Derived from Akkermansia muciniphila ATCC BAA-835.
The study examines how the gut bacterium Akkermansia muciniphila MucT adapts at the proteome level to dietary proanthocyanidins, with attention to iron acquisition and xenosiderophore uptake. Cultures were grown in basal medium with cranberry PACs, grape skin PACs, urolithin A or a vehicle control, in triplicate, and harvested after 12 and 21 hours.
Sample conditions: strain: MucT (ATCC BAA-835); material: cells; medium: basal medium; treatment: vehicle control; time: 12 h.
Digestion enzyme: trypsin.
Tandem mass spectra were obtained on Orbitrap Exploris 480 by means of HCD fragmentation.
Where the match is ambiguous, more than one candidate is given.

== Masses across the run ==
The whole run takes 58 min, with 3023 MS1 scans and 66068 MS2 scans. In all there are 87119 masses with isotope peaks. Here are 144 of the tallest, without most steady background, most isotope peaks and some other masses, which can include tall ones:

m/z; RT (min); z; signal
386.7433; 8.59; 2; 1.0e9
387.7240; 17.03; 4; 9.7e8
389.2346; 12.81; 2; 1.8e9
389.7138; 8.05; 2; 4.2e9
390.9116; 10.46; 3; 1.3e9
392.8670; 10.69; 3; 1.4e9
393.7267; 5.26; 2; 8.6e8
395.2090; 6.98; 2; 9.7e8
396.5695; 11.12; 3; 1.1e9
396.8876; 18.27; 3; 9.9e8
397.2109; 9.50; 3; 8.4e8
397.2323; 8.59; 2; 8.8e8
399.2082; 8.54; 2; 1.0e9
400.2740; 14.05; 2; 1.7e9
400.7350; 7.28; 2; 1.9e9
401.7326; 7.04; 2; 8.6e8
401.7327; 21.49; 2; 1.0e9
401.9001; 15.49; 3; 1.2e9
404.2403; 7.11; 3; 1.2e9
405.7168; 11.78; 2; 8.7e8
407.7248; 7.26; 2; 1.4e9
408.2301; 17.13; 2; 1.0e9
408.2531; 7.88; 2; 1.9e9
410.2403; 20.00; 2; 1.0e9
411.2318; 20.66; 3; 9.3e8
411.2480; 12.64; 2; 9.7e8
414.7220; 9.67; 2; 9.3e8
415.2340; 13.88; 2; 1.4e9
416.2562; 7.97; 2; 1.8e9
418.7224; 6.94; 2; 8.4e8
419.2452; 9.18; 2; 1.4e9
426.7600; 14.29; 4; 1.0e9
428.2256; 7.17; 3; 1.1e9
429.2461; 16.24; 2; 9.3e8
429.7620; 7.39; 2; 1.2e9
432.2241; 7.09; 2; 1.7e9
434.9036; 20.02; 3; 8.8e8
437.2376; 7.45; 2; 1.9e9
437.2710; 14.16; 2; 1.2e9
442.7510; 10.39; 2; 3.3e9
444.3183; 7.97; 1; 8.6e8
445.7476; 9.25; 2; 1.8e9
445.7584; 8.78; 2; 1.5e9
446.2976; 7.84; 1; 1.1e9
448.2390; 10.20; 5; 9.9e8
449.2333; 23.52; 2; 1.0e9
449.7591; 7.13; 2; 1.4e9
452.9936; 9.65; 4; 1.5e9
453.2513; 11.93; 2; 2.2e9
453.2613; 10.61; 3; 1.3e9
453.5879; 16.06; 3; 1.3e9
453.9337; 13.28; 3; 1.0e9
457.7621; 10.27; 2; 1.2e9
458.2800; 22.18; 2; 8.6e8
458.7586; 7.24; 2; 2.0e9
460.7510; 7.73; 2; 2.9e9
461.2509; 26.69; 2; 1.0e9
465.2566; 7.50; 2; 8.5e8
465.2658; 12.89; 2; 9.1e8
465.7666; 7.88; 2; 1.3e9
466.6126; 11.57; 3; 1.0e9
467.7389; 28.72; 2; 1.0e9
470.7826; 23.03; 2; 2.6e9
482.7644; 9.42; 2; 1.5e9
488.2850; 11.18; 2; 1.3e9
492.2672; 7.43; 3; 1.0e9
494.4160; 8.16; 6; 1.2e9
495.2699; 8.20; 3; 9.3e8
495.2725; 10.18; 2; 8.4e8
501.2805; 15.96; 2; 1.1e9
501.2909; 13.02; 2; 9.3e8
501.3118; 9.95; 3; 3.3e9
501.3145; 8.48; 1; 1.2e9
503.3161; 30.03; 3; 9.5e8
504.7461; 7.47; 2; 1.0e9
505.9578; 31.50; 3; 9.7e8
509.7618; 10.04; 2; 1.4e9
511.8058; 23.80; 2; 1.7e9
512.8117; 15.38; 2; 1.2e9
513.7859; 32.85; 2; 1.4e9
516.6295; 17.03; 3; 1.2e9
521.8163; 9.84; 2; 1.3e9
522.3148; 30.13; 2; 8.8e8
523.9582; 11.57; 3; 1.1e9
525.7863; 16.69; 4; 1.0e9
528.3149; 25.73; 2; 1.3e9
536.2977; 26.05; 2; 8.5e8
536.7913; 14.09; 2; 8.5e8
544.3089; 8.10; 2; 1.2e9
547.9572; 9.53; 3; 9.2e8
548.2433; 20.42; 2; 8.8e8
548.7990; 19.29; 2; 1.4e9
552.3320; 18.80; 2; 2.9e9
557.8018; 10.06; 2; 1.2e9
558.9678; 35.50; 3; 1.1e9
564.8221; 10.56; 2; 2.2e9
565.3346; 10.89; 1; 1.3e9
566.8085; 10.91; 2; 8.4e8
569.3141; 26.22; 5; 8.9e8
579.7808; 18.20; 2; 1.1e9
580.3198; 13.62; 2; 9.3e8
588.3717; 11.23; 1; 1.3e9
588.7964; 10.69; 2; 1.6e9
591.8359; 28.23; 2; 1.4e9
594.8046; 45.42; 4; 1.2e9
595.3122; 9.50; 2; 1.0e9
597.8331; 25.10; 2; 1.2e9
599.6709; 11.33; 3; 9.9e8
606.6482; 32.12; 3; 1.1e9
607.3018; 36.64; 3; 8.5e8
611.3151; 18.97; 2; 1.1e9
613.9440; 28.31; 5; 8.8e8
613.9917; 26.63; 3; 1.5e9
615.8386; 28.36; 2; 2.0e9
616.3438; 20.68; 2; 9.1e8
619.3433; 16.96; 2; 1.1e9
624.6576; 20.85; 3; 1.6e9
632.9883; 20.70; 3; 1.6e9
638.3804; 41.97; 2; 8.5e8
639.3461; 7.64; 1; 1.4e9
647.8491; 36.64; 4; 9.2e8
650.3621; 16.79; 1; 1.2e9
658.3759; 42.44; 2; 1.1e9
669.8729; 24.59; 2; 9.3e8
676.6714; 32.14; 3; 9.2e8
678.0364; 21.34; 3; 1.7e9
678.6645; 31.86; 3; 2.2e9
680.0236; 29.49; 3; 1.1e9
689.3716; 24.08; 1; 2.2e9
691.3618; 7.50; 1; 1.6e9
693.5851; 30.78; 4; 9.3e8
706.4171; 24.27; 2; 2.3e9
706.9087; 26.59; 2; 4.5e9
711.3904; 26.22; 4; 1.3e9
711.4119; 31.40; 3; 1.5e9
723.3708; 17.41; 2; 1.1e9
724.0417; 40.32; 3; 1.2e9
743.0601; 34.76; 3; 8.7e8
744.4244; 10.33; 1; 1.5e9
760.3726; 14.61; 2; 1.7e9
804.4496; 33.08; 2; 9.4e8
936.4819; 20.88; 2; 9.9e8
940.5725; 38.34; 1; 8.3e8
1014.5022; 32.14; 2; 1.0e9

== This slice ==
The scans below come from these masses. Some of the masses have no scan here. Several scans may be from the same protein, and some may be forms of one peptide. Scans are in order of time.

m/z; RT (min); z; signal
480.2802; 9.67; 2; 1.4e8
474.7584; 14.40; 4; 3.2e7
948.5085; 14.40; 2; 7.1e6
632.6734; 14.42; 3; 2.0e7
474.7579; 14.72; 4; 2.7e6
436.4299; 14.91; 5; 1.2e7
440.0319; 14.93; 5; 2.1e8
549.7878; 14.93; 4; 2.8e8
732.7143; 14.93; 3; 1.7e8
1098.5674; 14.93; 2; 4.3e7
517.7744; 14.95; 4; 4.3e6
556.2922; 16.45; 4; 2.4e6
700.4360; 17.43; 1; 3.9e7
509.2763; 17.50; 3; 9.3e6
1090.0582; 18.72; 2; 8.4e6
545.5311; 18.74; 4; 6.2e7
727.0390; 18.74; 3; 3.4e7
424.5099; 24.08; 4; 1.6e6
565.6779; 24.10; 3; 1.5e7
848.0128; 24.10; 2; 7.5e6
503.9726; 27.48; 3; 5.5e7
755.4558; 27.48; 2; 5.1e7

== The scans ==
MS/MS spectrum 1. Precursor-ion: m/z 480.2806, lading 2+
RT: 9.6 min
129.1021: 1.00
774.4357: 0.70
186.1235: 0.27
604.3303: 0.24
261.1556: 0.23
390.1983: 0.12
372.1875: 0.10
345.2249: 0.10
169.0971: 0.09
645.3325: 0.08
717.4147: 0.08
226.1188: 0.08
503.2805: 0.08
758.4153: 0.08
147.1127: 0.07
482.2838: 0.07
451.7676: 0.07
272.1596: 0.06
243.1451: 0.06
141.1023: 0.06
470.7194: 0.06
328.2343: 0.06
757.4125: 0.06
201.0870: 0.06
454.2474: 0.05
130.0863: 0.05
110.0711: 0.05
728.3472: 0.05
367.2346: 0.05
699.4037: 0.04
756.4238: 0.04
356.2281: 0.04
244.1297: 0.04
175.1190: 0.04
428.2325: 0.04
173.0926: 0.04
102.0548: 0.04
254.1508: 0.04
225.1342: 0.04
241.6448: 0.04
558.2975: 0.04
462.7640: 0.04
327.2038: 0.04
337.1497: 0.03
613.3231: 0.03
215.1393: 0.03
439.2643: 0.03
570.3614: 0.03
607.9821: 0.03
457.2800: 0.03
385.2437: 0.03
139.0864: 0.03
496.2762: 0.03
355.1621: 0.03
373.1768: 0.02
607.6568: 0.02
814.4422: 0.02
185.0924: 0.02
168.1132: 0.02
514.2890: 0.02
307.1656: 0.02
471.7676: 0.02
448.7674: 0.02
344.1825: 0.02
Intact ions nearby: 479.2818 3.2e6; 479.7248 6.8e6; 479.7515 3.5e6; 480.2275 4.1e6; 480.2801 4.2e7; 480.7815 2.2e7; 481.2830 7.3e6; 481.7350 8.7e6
What each peak is: 102.0548 is imm(E), 129.1021 is y1-H2O, 130.0863 is y1-NH3, 147.1127 is y1, 168.1132 is b2-H2O, 169.0971 is b2-NH3, 186.1235 is b2, 215.1393 is int LT, 225.1342 is b3-H2O, 226.1188 is b3-NH3, 243.1451 is b3, 244.1297 is y2-NH3, 254.1508 is int GLT-H2O, 261.1556 is y2, 272.1596 is int GLT, 328.2343 is a4, 344.1825 is int TIE, 356.2281 is b4, 372.1875 is y3-H2O, 385.2437 is int GLTI, 390.1983 is y3, 439.2643 is b5-H2O, 451.7676 is y8²⁺, 457.2800 is b5, 471.7676 is prec-NH3²⁺, 503.2805 is y4, 570.3614 is b6, 604.3303 is y5, 699.4037 is b7, 717.4147 is y6, 756.4238 is y7-H2O, 757.4125 is y7-NH3, 774.4357 is y7
Candidate peptides: {"GKGLTIENK": "almost certain, 99%"}
Probably mixed in: ETDMHGIR, 2+, precursor 479.72. Ions: 175.1190 is y1, 345.2249 is y3, 482.2838 is y4, 613.3231 is y5, 728.3472 is y6

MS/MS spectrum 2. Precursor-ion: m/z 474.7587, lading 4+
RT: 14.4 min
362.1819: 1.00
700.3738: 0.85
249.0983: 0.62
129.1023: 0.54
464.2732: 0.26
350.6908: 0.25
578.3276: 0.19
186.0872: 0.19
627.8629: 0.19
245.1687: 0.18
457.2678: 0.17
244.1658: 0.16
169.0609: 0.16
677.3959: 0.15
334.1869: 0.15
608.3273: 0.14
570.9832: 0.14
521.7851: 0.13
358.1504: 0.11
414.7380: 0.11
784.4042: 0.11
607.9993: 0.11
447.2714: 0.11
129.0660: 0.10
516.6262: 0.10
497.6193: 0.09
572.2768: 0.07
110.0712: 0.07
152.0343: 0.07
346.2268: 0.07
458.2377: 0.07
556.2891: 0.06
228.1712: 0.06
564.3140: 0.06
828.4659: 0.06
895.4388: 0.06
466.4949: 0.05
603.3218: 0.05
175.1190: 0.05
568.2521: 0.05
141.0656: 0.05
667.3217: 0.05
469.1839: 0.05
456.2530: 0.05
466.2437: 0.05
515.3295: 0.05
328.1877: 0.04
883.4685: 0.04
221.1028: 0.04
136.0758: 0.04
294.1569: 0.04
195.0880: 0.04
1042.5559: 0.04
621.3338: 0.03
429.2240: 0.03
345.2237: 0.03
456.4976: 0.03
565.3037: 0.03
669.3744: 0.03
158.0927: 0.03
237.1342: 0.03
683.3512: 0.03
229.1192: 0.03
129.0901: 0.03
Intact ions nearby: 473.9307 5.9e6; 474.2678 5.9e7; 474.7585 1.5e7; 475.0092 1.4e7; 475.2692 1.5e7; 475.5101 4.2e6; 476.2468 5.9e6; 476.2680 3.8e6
What each peak is: 110.0712 is imm(H), 129.1023 is y1-H2O, 136.0758 is imm(Y), 158.0927 is a2, 169.0609 is b2-NH3, 186.0872 is b2, 195.0880 is int GH, 228.1712 is int VK, 229.1192 is int ID, 237.1342 is int HV, 294.1569 is int GHV, 328.1877 is int VID, 350.6908 is y6²⁺, 358.1504 is int YGH, 362.1819 is b7-H2O²⁺, 414.7380 is y7²⁺, 464.2732 is y8²⁺, 497.6193 is y13³⁺, 516.6262 is y14³⁺, 521.7851 is y9²⁺, 570.9832 is y15³⁺, 578.3276 is y10²⁺, 603.3218 is y5, 627.8629 is y11²⁺, 677.3959 is y12²⁺, 683.3512 is y6-NH3, 700.3738 is y6, 828.4659 is y7, 1042.5559 is y9
Candidate peptides: {"GQYGHVVIDVKPNERGK": "almost certain, 99%"}

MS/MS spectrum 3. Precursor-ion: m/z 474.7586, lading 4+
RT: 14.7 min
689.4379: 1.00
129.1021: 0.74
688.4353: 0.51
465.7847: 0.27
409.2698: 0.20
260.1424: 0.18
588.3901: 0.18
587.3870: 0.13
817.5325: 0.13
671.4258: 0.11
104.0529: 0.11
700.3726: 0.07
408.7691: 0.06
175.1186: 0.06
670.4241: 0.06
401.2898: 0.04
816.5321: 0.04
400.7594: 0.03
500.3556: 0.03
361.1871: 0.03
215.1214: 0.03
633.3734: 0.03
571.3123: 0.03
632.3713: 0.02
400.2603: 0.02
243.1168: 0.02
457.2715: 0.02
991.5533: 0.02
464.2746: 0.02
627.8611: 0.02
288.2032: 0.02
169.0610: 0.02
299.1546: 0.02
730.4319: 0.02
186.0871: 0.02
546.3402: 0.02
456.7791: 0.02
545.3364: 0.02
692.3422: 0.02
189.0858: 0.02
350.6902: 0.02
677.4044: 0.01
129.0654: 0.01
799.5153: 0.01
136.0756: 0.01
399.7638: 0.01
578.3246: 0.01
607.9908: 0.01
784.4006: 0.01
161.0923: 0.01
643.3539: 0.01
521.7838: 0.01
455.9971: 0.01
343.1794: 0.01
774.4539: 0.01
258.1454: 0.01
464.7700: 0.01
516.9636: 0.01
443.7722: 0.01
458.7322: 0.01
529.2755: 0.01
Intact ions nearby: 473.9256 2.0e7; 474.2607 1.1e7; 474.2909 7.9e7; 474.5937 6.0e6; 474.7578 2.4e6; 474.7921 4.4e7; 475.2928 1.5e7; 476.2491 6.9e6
Same precursor as scan 2 and at about the same time. The peaks in common include scan 2's b2, y6, y6²⁺, y8²⁺, y9²⁺, y10²⁺ and y11²⁺.
What each peak is: 129.1021 is y1-H2O, 136.0756 is imm(Y), 169.0610 is b2-NH3, 186.0871 is b2, 350.6902 is y6²⁺, 464.2746 is y8²⁺, 521.7838 is y9²⁺, 578.3246 is y10²⁺, 627.8611 is y11²⁺, 700.3726 is y6
Candidate peptides: {"GQYGHVVIDVKPNERGK": "highly likely, 90%"}
Probably mixed in: MKTSVLIR, 2+, precursor 474.29. Ions: 175.1186 is y1, 260.1424 is b2, 288.2032 is y2, 361.1871 is b3, 401.2898 is y3, 500.3556 is y4, 587.3870 is y5, 688.4353 is y6, 816.5321 is y7

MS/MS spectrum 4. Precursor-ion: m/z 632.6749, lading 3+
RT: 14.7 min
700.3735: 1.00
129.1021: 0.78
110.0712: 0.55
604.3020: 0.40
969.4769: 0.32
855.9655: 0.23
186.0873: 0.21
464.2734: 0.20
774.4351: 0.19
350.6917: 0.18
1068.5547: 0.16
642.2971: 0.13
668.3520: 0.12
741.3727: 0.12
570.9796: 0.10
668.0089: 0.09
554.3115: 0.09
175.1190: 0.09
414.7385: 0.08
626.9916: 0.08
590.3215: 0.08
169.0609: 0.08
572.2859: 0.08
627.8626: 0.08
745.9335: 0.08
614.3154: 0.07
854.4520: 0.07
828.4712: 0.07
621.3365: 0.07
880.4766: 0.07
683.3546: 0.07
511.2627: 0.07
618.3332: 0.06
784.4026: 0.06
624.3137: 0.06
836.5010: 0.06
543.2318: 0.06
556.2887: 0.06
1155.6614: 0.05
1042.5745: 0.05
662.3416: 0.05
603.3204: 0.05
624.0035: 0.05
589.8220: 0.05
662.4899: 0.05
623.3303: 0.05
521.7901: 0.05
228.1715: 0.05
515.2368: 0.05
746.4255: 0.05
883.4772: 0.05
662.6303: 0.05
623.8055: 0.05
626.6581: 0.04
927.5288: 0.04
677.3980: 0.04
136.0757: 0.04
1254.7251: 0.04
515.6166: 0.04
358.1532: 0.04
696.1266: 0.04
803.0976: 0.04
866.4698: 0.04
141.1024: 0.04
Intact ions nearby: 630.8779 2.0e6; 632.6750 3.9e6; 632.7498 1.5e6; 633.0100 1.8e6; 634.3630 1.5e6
Same neutral mass as scan 3, in a different charge state and at about the same time. Shared peaks include scan 3's b2, y6, y6²⁺, y8²⁺, y9²⁺ and y11²⁺.
What each peak is: 110.0712 is imm(H), 129.1021 is y1-H2O, 136.0757 is imm(Y), 169.0609 is b2-NH3, 186.0873 is b2, 228.1715 is int VK, 350.6917 is y6²⁺, 358.1532 is int YGH, 414.7385 is y7²⁺, 464.2734 is y8²⁺, 515.2368 is a5, 521.7901 is y9²⁺, 543.2318 is b5, 570.9796 is y15³⁺, 589.8220 is b11-H2O²⁺, 590.3215 is b11-NH3²⁺, 603.3204 is y5, 626.9916 is prec-NH3³⁺, 627.8626 is y11²⁺, 642.2971 is b6, 677.3980 is y12²⁺, 683.3546 is y6-NH3, 700.3735 is y6, 741.3727 is b7, 745.9335 is y13²⁺, 774.4351 is y14²⁺, 828.4712 is y7, 854.4520 is b8, 855.9655 is y15²⁺, 927.5288 is y8, 969.4769 is b9, 1042.5745 is y9, 1068.5547 is b10, 1155.6614 is y10, 1254.7251 is y11
Candidate peptides: {"GQYGHVVIDVKPNERGK": "almost certain, 99%"}

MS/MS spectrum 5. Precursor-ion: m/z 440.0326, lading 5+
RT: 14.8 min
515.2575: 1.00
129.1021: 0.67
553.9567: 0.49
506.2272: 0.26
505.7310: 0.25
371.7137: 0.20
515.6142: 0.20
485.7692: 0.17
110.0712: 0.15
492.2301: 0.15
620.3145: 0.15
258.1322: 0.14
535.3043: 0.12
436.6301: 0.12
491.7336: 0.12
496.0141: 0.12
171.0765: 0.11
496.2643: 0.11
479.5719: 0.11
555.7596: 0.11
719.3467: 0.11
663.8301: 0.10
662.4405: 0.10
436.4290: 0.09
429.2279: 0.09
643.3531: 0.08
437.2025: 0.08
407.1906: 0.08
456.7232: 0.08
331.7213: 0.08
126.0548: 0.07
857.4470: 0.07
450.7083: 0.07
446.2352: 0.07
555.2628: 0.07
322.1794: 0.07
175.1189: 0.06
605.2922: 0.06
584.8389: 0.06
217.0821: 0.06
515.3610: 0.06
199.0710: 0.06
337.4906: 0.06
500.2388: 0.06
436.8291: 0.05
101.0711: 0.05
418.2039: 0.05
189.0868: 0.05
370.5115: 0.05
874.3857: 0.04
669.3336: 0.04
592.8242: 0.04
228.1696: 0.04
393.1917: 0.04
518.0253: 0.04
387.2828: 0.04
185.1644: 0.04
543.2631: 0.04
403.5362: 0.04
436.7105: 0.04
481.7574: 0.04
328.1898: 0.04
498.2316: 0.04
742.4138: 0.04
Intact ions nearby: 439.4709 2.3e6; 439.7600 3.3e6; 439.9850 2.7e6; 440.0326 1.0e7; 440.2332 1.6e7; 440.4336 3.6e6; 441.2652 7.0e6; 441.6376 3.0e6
What each peak is: 101.0711 is a1, 110.0712 is imm(H), 175.1189 is y1, 199.0710 is b2-NH3, 228.1696 is int VK, 258.1322 is y4²⁺, 322.1794 is y5²⁺, 371.7137 is y6²⁺, 418.2039 is y3, 429.2279 is y7²⁺, 436.4290 is prec-H2O⁵⁺, 436.6301 is prec-NH3⁵⁺, 436.8291 is prec-NH3⁵⁺ isotope, 437.2025 is b9-H2O²⁺, 485.7692 is y8²⁺, 498.2316 is y4-NH3, 505.7310 is b10-H2O²⁺, 506.2272 is b10-NH3²⁺, 515.2575 is y4, 535.3043 is y9²⁺, 543.2631 is b6, 555.2628 is b11-H2O²⁺, 555.7596 is b11-NH3²⁺, 584.8389 is y10²⁺, 605.2922 is b12-NH3²⁺, 643.3531 is y5, 719.3467 is b14-NH3²⁺, 742.4138 is y6, 857.4470 is y7, 874.3857 is b9-NH3
Candidate peptides: {"QSGGRGQYGHVVIDVKPNER": "almost certain, 99%"}

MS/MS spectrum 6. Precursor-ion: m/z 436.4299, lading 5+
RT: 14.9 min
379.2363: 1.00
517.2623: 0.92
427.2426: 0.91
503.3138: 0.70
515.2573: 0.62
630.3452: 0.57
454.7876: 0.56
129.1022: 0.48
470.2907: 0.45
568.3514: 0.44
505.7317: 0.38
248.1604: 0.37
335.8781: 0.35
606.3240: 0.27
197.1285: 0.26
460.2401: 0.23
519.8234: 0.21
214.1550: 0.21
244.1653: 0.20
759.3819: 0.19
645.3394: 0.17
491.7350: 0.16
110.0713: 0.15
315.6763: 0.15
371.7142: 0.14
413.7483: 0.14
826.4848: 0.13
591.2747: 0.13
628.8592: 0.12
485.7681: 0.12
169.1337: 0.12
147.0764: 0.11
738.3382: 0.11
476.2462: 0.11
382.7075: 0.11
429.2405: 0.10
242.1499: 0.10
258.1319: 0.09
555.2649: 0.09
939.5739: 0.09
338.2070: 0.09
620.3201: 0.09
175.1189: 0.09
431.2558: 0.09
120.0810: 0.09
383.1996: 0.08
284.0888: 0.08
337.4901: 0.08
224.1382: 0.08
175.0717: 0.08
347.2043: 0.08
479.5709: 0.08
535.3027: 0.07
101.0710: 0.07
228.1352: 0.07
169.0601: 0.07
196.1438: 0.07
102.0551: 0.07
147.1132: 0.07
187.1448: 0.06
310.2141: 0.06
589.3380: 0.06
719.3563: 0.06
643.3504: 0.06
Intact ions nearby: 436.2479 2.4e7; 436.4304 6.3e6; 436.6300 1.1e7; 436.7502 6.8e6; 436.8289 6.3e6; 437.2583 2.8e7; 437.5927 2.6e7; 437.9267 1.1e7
What each peak is: 101.0710 is a1, 102.0551 is imm(E), 110.0713 is imm(H), 175.1189 is y1, 258.1319 is y4²⁺, 337.4901 is b10³⁺, 371.7142 is y6²⁺, 479.5709 is b14³⁺, 485.7681 is y8²⁺, 505.7317 is b10²⁺, 515.2573 is y4, 535.3027 is y9²⁺, 555.2649 is b11²⁺, 643.3504 is y5, 759.3819 is b15-H2O²⁺
Candidate peptides: {"QS[Dehydrated]GGRGQYGHVVIDVKPNER": "less likely, 35%", "anything else": "more likely than not, 65%"}

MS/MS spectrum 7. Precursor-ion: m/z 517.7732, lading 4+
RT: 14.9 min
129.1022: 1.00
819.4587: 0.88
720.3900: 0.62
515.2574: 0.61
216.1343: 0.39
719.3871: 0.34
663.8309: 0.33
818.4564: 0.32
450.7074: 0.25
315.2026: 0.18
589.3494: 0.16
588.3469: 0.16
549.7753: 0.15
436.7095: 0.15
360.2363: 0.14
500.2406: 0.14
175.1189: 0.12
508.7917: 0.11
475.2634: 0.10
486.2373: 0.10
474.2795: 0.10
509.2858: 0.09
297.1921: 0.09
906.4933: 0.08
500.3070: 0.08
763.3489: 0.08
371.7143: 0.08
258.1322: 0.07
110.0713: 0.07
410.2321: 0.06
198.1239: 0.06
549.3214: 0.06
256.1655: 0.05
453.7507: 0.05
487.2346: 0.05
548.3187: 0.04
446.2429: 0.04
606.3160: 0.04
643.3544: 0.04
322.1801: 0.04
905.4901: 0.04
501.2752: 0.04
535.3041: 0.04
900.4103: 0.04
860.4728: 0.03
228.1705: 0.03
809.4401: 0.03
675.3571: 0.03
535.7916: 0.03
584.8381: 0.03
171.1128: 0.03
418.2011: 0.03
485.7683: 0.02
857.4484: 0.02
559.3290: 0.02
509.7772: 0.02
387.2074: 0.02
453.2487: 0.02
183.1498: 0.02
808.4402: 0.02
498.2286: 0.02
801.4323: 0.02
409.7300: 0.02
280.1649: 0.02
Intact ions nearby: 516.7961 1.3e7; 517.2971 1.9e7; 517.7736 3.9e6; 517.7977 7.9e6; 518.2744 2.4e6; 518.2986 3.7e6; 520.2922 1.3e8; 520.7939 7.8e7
Relative to scan 5, this peptide measures about 128.06 Da lighter. The two peak together, so the shorter may have broken off the longer in the ion source. The peaks in common include scan 5's y4²⁺, y5, y5²⁺, y6²⁺, y7, y8²⁺, y9²⁺ and y10²⁺.
What each peak is: 110.0713 is imm(H), 175.1189 is y1, 258.1322 is y4²⁺, 322.1801 is y5²⁺, 371.7143 is y6²⁺, 418.2011 is y3, 450.7074 is b9²⁺, 485.7683 is y8²⁺, 498.2286 is y4-NH3, 500.2406 is b10²⁺, 515.2574 is y4, 535.3041 is y9²⁺, 549.7753 is b11²⁺, 584.8381 is y10²⁺, 606.3160 is b12²⁺, 643.3544 is y5, 663.8309 is b13²⁺, 763.3489 is b8, 857.4484 is y7, 900.4103 is b9
Candidate peptides: {"SGGRGQYGHVVIDVKPNER": "almost certain, 99%"}

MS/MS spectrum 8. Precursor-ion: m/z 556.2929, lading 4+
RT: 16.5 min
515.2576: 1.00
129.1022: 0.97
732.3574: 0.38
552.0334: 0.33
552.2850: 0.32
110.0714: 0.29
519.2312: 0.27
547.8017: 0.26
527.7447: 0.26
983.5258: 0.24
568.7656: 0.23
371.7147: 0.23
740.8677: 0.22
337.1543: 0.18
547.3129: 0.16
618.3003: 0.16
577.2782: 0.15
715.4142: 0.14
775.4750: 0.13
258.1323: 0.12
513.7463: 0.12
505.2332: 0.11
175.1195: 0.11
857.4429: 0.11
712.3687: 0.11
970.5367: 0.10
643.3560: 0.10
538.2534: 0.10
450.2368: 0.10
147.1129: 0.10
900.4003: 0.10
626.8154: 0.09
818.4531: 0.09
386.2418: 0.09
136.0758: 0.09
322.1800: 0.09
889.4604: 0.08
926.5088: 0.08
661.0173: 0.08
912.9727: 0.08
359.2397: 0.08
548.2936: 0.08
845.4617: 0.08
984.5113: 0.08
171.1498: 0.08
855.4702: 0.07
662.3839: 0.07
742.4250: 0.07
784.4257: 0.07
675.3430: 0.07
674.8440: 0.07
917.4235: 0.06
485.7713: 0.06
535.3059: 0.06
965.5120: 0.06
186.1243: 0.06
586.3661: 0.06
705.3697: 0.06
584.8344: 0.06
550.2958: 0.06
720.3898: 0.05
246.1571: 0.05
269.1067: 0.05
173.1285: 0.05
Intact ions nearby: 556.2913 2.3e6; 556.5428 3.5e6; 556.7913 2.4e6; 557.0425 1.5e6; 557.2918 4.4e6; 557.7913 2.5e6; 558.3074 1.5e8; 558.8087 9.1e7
Compared with scan 5, this peptide measures about 26.02 Da heavier. The peaks in common include scan 5's y5, y5²⁺, y6, y6²⁺, y7, y8²⁺, y9²⁺ and y10²⁺.
What each peak is: 110.0714 is imm(H), 136.0758 is imm(Y), 175.1195 is y1, 258.1323 is y4²⁺, 322.1800 is y5²⁺, 371.7147 is y6²⁺, 485.7713 is y8²⁺, 515.2576 is y4, 519.2312 is b10-NH3²⁺, 527.7447 is b10²⁺, 535.3059 is y9²⁺, 552.0334 is prec-NH3⁴⁺, 552.2850 is prec-NH3⁴⁺ isotope, 568.7656 is b11-NH3²⁺, 577.2782 is b11²⁺, 584.8344 is y10²⁺, 618.3003 is b12-NH3²⁺, 626.8154 is b12²⁺, 643.3560 is y5, 661.0173 is y18³⁺, 674.8440 is b13-NH3²⁺, 675.3430 is b13-NH3²⁺ isotope, 732.3574 is b14-NH3²⁺, 740.8677 is b14²⁺, 742.4250 is y6, 857.4429 is y7, 900.4003 is b9-NH3, 917.4235 is b9, 970.5367 is y8
Candidate peptides: {"[Delta:H(2)C(2)]-QSGGRGQYGHVVIDVKPNER": "more likely than not, 70%", "anything else": "less likely, 30%"}

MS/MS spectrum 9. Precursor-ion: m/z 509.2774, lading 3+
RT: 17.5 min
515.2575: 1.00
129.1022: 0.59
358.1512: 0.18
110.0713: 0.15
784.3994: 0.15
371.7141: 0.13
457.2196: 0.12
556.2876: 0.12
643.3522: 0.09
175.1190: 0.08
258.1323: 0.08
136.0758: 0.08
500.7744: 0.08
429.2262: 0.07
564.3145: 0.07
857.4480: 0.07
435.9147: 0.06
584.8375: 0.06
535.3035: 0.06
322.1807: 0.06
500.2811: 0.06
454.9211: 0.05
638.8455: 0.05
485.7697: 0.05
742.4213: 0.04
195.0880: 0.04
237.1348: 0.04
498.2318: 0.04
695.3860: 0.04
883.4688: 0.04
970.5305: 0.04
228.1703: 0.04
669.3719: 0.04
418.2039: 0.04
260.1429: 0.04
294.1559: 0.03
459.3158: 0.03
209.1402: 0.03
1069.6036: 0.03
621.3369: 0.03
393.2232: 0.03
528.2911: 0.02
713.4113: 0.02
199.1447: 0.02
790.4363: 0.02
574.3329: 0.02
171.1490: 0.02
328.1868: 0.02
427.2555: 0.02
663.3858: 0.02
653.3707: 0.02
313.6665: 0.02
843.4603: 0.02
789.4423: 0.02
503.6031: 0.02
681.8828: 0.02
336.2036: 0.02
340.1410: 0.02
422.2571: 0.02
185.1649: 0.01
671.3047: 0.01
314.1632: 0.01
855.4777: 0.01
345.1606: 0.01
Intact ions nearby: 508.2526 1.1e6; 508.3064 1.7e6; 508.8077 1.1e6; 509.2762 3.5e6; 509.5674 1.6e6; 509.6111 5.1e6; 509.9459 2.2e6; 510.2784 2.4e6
Against scan 7, this peptide measures about 542.25 Da lighter. Recurring here: scan 7's y4²⁺, y5, y5²⁺, y6²⁺, y7, y8²⁺, y9²⁺ and y10²⁺. Moved by the same mass: scan 7's b9 to 358.1512 (b3 here).
What each peak is: 110.0713 is imm(H), 136.0758 is imm(Y), 171.1490 is int VV-CO, 175.1190 is y1, 195.0880 is int GH, 199.1447 is int VV, 209.1402 is int HV-CO, 228.1703 is int VK, 237.1348 is int HV, 258.1323 is y4²⁺, 294.1559 is int GHV, 313.6665 is y5-NH3²⁺, 322.1807 is y5²⁺, 328.1868 is int VID, 336.2036 is int HVV, 340.1410 is b3-H2O, 358.1512 is b3, 371.7141 is y6²⁺, 393.2232 is int GHVV, 418.2039 is y3, 427.2555 is int VVID, 429.2262 is y7²⁺, 435.9147 is y11³⁺, 454.9211 is y12³⁺, 457.2196 is b4, 485.7697 is y8²⁺, 498.2318 is y4-NH3, 503.6031 is prec-NH3³⁺, 515.2575 is y4, 528.2911 is a5, 535.3035 is y9²⁺, 556.2876 is b5, 584.8375 is y10²⁺, 643.3522 is y5, 653.3707 is y11²⁺, 669.3719 is b6, 681.8828 is y12²⁺, 742.4213 is y6, 784.3994 is b7, 855.4777 is a8, 857.4480 is y7, 883.4688 is b8, 970.5305 is y8, 1069.6036 is y9
Candidate peptides: {"YGHVVIDVKPNER": "almost certain, 99%"}

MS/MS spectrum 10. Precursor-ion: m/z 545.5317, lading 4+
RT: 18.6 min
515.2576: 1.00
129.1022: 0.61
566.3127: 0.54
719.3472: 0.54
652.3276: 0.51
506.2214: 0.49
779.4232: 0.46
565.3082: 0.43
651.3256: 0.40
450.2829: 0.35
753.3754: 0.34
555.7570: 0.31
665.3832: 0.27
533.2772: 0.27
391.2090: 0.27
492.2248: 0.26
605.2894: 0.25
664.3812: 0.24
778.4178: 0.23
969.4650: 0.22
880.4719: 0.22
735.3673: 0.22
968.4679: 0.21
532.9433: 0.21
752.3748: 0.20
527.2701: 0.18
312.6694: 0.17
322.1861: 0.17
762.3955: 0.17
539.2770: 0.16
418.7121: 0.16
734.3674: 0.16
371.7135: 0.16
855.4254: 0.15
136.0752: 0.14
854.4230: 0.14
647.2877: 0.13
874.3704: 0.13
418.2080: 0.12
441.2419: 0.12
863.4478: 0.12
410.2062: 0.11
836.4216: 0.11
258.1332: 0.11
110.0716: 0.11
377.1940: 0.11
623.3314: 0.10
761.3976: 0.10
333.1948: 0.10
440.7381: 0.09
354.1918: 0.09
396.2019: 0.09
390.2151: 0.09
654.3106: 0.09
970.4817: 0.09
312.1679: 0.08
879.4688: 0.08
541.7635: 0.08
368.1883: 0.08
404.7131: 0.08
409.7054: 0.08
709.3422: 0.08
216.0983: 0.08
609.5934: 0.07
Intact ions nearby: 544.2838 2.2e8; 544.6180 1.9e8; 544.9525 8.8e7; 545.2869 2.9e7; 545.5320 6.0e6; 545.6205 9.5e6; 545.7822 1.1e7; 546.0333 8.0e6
Relative to scan 5, the neutral mass is about 17.03 Da lighter. Recurring here: that scan's y3, y4, y4²⁺, y5²⁺ and y6²⁺.
What each peak is: 110.0716 is imm(H), 136.0752 is imm(Y), 258.1332 is y4²⁺, 322.1861 is y5²⁺, 371.7135 is y6²⁺, 418.2080 is y3, 506.2214 is b10²⁺, 515.2576 is y4, 555.7570 is b11²⁺, 605.2894 is b12²⁺, 719.3472 is b14²⁺, 874.3704 is b9
Candidate peptides: {"[Gln->pyro-Glu]-QSGGRGQYGHVVIDVKPNER": "highly likely, 90%"}
Probably mixed in: YRAPYTTNVDFRK, 3+, precursor 544.28. Ions: 391.2090 is b3, 450.2829 is y3, 565.3082 is y4, 651.3256 is b5, 664.3812 is y5, 752.3748 is b6, 778.4178 is y6, 879.4688 is y7

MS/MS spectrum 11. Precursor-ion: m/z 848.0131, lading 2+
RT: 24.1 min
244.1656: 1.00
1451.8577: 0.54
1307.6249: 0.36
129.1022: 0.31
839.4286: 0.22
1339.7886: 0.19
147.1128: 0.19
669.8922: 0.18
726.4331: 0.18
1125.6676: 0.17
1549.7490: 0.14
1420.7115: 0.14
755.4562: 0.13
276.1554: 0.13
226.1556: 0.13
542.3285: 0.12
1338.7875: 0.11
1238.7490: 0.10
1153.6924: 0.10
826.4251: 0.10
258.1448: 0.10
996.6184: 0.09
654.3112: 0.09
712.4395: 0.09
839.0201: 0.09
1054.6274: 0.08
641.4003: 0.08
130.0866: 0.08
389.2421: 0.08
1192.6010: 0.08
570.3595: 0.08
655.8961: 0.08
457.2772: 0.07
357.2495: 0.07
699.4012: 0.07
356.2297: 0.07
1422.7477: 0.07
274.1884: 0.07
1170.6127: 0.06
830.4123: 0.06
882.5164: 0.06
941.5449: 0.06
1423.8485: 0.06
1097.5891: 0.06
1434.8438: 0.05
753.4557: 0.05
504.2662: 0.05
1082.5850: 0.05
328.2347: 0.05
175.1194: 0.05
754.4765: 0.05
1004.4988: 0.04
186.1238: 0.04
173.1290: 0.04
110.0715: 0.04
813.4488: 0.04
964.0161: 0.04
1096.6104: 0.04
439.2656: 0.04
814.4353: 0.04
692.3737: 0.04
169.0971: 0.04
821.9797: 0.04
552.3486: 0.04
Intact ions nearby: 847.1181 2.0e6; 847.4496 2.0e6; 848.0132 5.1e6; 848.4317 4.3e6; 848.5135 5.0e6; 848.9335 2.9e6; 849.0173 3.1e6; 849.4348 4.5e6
Compared with scan 1, this peptide measures about 735.47 Da heavier. Shared peaks include scan 1's b2, b4, b5, b6, b7 and y1. Shifted by that mass: scan 1's y2 to 996.6184 (y10 here), y3 to 1125.6676 (y11 here), y4 to 1238.7490 (y12 here), y5 to 1339.7886 (y13 here).
What each peak is: 129.1022 is y1-H2O, 130.0866 is y1-NH3, 147.1128 is y1, 169.0971 is b2-NH3, 186.1238 is b2, 226.1556 is y2-H2O, 244.1656 is y2, 328.2347 is a4, 356.2297 is b4, 357.2495 is y3, 439.2656 is b5-H2O, 457.2772 is b5, 542.3285 is y6, 552.3486 is b6-H2O, 570.3595 is b6, 641.4003 is y7, 669.8922 is b14²⁺, 699.4012 is b7, 726.4331 is b15²⁺, 754.4765 is y8, 755.4562 is y15²⁺, 813.4488 is b8, 941.5449 is b9, 996.6184 is y10, 1054.6274 is b10, 1125.6676 is y11, 1153.6924 is b11, 1238.7490 is y12, 1338.7875 is b14, 1339.7886 is y13, 1434.8438 is b15-NH3, 1451.8577 is b15
Candidate peptides: {"GKGLTIENKIVGGAIPK": "almost certain, 99%"}
Probably mixed in: TSSLFRGVSQEDIEK, 2+, precursor 848.43. Ions: 276.1554 is y2, 389.2421 is y3, 504.2662 is y4, 692.3737 is b6, 1192.6010 is b11, 1307.6249 is b12, 1420.7115 is b13, 1549.7490 is b14

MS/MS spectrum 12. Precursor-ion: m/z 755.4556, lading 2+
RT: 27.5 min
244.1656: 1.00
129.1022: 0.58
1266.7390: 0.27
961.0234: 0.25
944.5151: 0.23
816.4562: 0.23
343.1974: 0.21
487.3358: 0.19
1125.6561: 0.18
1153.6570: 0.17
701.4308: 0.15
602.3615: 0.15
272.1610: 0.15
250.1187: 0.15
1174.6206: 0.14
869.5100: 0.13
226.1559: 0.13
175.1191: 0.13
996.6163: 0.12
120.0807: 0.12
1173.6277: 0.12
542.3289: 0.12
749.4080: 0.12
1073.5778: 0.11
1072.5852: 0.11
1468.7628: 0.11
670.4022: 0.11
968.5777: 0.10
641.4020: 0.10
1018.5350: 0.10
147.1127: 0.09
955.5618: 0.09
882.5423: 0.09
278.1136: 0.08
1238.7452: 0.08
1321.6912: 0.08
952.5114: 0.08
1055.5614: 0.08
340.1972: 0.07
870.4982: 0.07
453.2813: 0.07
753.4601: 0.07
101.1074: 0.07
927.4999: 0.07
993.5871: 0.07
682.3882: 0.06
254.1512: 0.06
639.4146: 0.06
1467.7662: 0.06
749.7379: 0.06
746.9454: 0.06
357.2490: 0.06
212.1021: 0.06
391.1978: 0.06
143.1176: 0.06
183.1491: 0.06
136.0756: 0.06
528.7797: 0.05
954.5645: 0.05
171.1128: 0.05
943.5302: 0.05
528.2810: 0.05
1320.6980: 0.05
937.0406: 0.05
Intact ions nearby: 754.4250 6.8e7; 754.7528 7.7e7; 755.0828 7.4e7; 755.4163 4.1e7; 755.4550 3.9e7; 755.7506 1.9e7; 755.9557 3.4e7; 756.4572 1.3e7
Compared with scan 11, this peptide measures about 185.12 Da lighter. The peaks in common include that scan's y1, y2, y3, y6, y7, y10, y11 and y12. Moved by the same mass: scan 11's b4 to 171.1128 (b2 here), b5 to 272.1610 (b3 here), b10 to 869.5100 (b8 here), b11 to 968.5777 (b9 here), b14 to 1153.6570 (b12 here).
What each peak is: 101.1074 is imm(K), 129.1022 is y1-H2O, 143.1176 is a2, 147.1127 is y1, 171.1128 is b2, 226.1559 is y2-H2O, 244.1656 is y2, 254.1512 is b3-H2O, 272.1610 is b3, 357.2490 is y3, 542.3289 is y6, 641.4020 is y7, 670.4022 is y13²⁺, 746.9454 is prec-NH3²⁺, 869.5100 is b8, 968.5777 is b9, 996.6163 is y10, 1125.6561 is y11, 1153.6570 is b12, 1238.7452 is y12, 1266.7390 is b13
Candidate peptides: {"GLTIENKIVGGAIPK": "almost certain, 99%"}

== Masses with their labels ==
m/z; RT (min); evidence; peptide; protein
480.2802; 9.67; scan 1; GKGLTIENK; fusA
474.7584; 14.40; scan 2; GQYGHVVIDVKPNERGK; fusA
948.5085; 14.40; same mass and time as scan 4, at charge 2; GQYGHVVIDVKPNERGK; fusA
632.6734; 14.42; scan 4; GQYGHVVIDVKPNERGK; fusA
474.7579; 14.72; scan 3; GQYGHVVIDVKPNERGK; fusA
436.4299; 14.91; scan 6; QS[Dehydrated]GGRGQYGHVVIDVKPNER (only a guess); fusA, if the peptide is right
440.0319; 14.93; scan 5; QSGGRGQYGHVVIDVKPNER; fusA
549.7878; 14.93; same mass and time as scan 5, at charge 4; QSGGRGQYGHVVIDVKPNER; fusA
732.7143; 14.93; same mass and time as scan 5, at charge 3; QSGGRGQYGHVVIDVKPNER; fusA
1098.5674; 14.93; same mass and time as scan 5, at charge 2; QSGGRGQYGHVVIDVKPNER; fusA
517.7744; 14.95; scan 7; SGGRGQYGHVVIDVKPNER; fusA
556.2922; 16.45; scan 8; [Delta:H(2)C(2)]-QSGGRGQYGHVVIDVKPNER (uncertain); fusA, if the peptide is right
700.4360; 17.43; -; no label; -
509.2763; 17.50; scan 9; YGHVVIDVKPNER; fusA
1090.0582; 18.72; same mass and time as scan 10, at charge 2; [Gln->pyro-Glu]-QSGGRGQYGHVVIDVKPNER; fusA
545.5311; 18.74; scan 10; [Gln->pyro-Glu]-QSGGRGQYGHVVIDVKPNER; fusA
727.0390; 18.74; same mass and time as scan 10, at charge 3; [Gln->pyro-Glu]-QSGGRGQYGHVVIDVKPNER; fusA
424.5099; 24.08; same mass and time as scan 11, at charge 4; GKGLTIENKIVGGAIPK; fusA
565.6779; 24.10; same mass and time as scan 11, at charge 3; GKGLTIENKIVGGAIPK; fusA
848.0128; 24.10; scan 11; GKGLTIENKIVGGAIPK; fusA
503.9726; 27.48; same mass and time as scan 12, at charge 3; GLTIENKIVGGAIPK; fusA
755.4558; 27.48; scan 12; GLTIENKIVGGAIPK; fusA

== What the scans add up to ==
- Scans 1, 2, 3, 4, 5, 7, 9, 10, 11 and 12: 7 peptides of Elongation factor G (fusA, B2UMU2). These scans cover residues 522-558 of its 715 residues. Scans 6 and 8 may belong here too.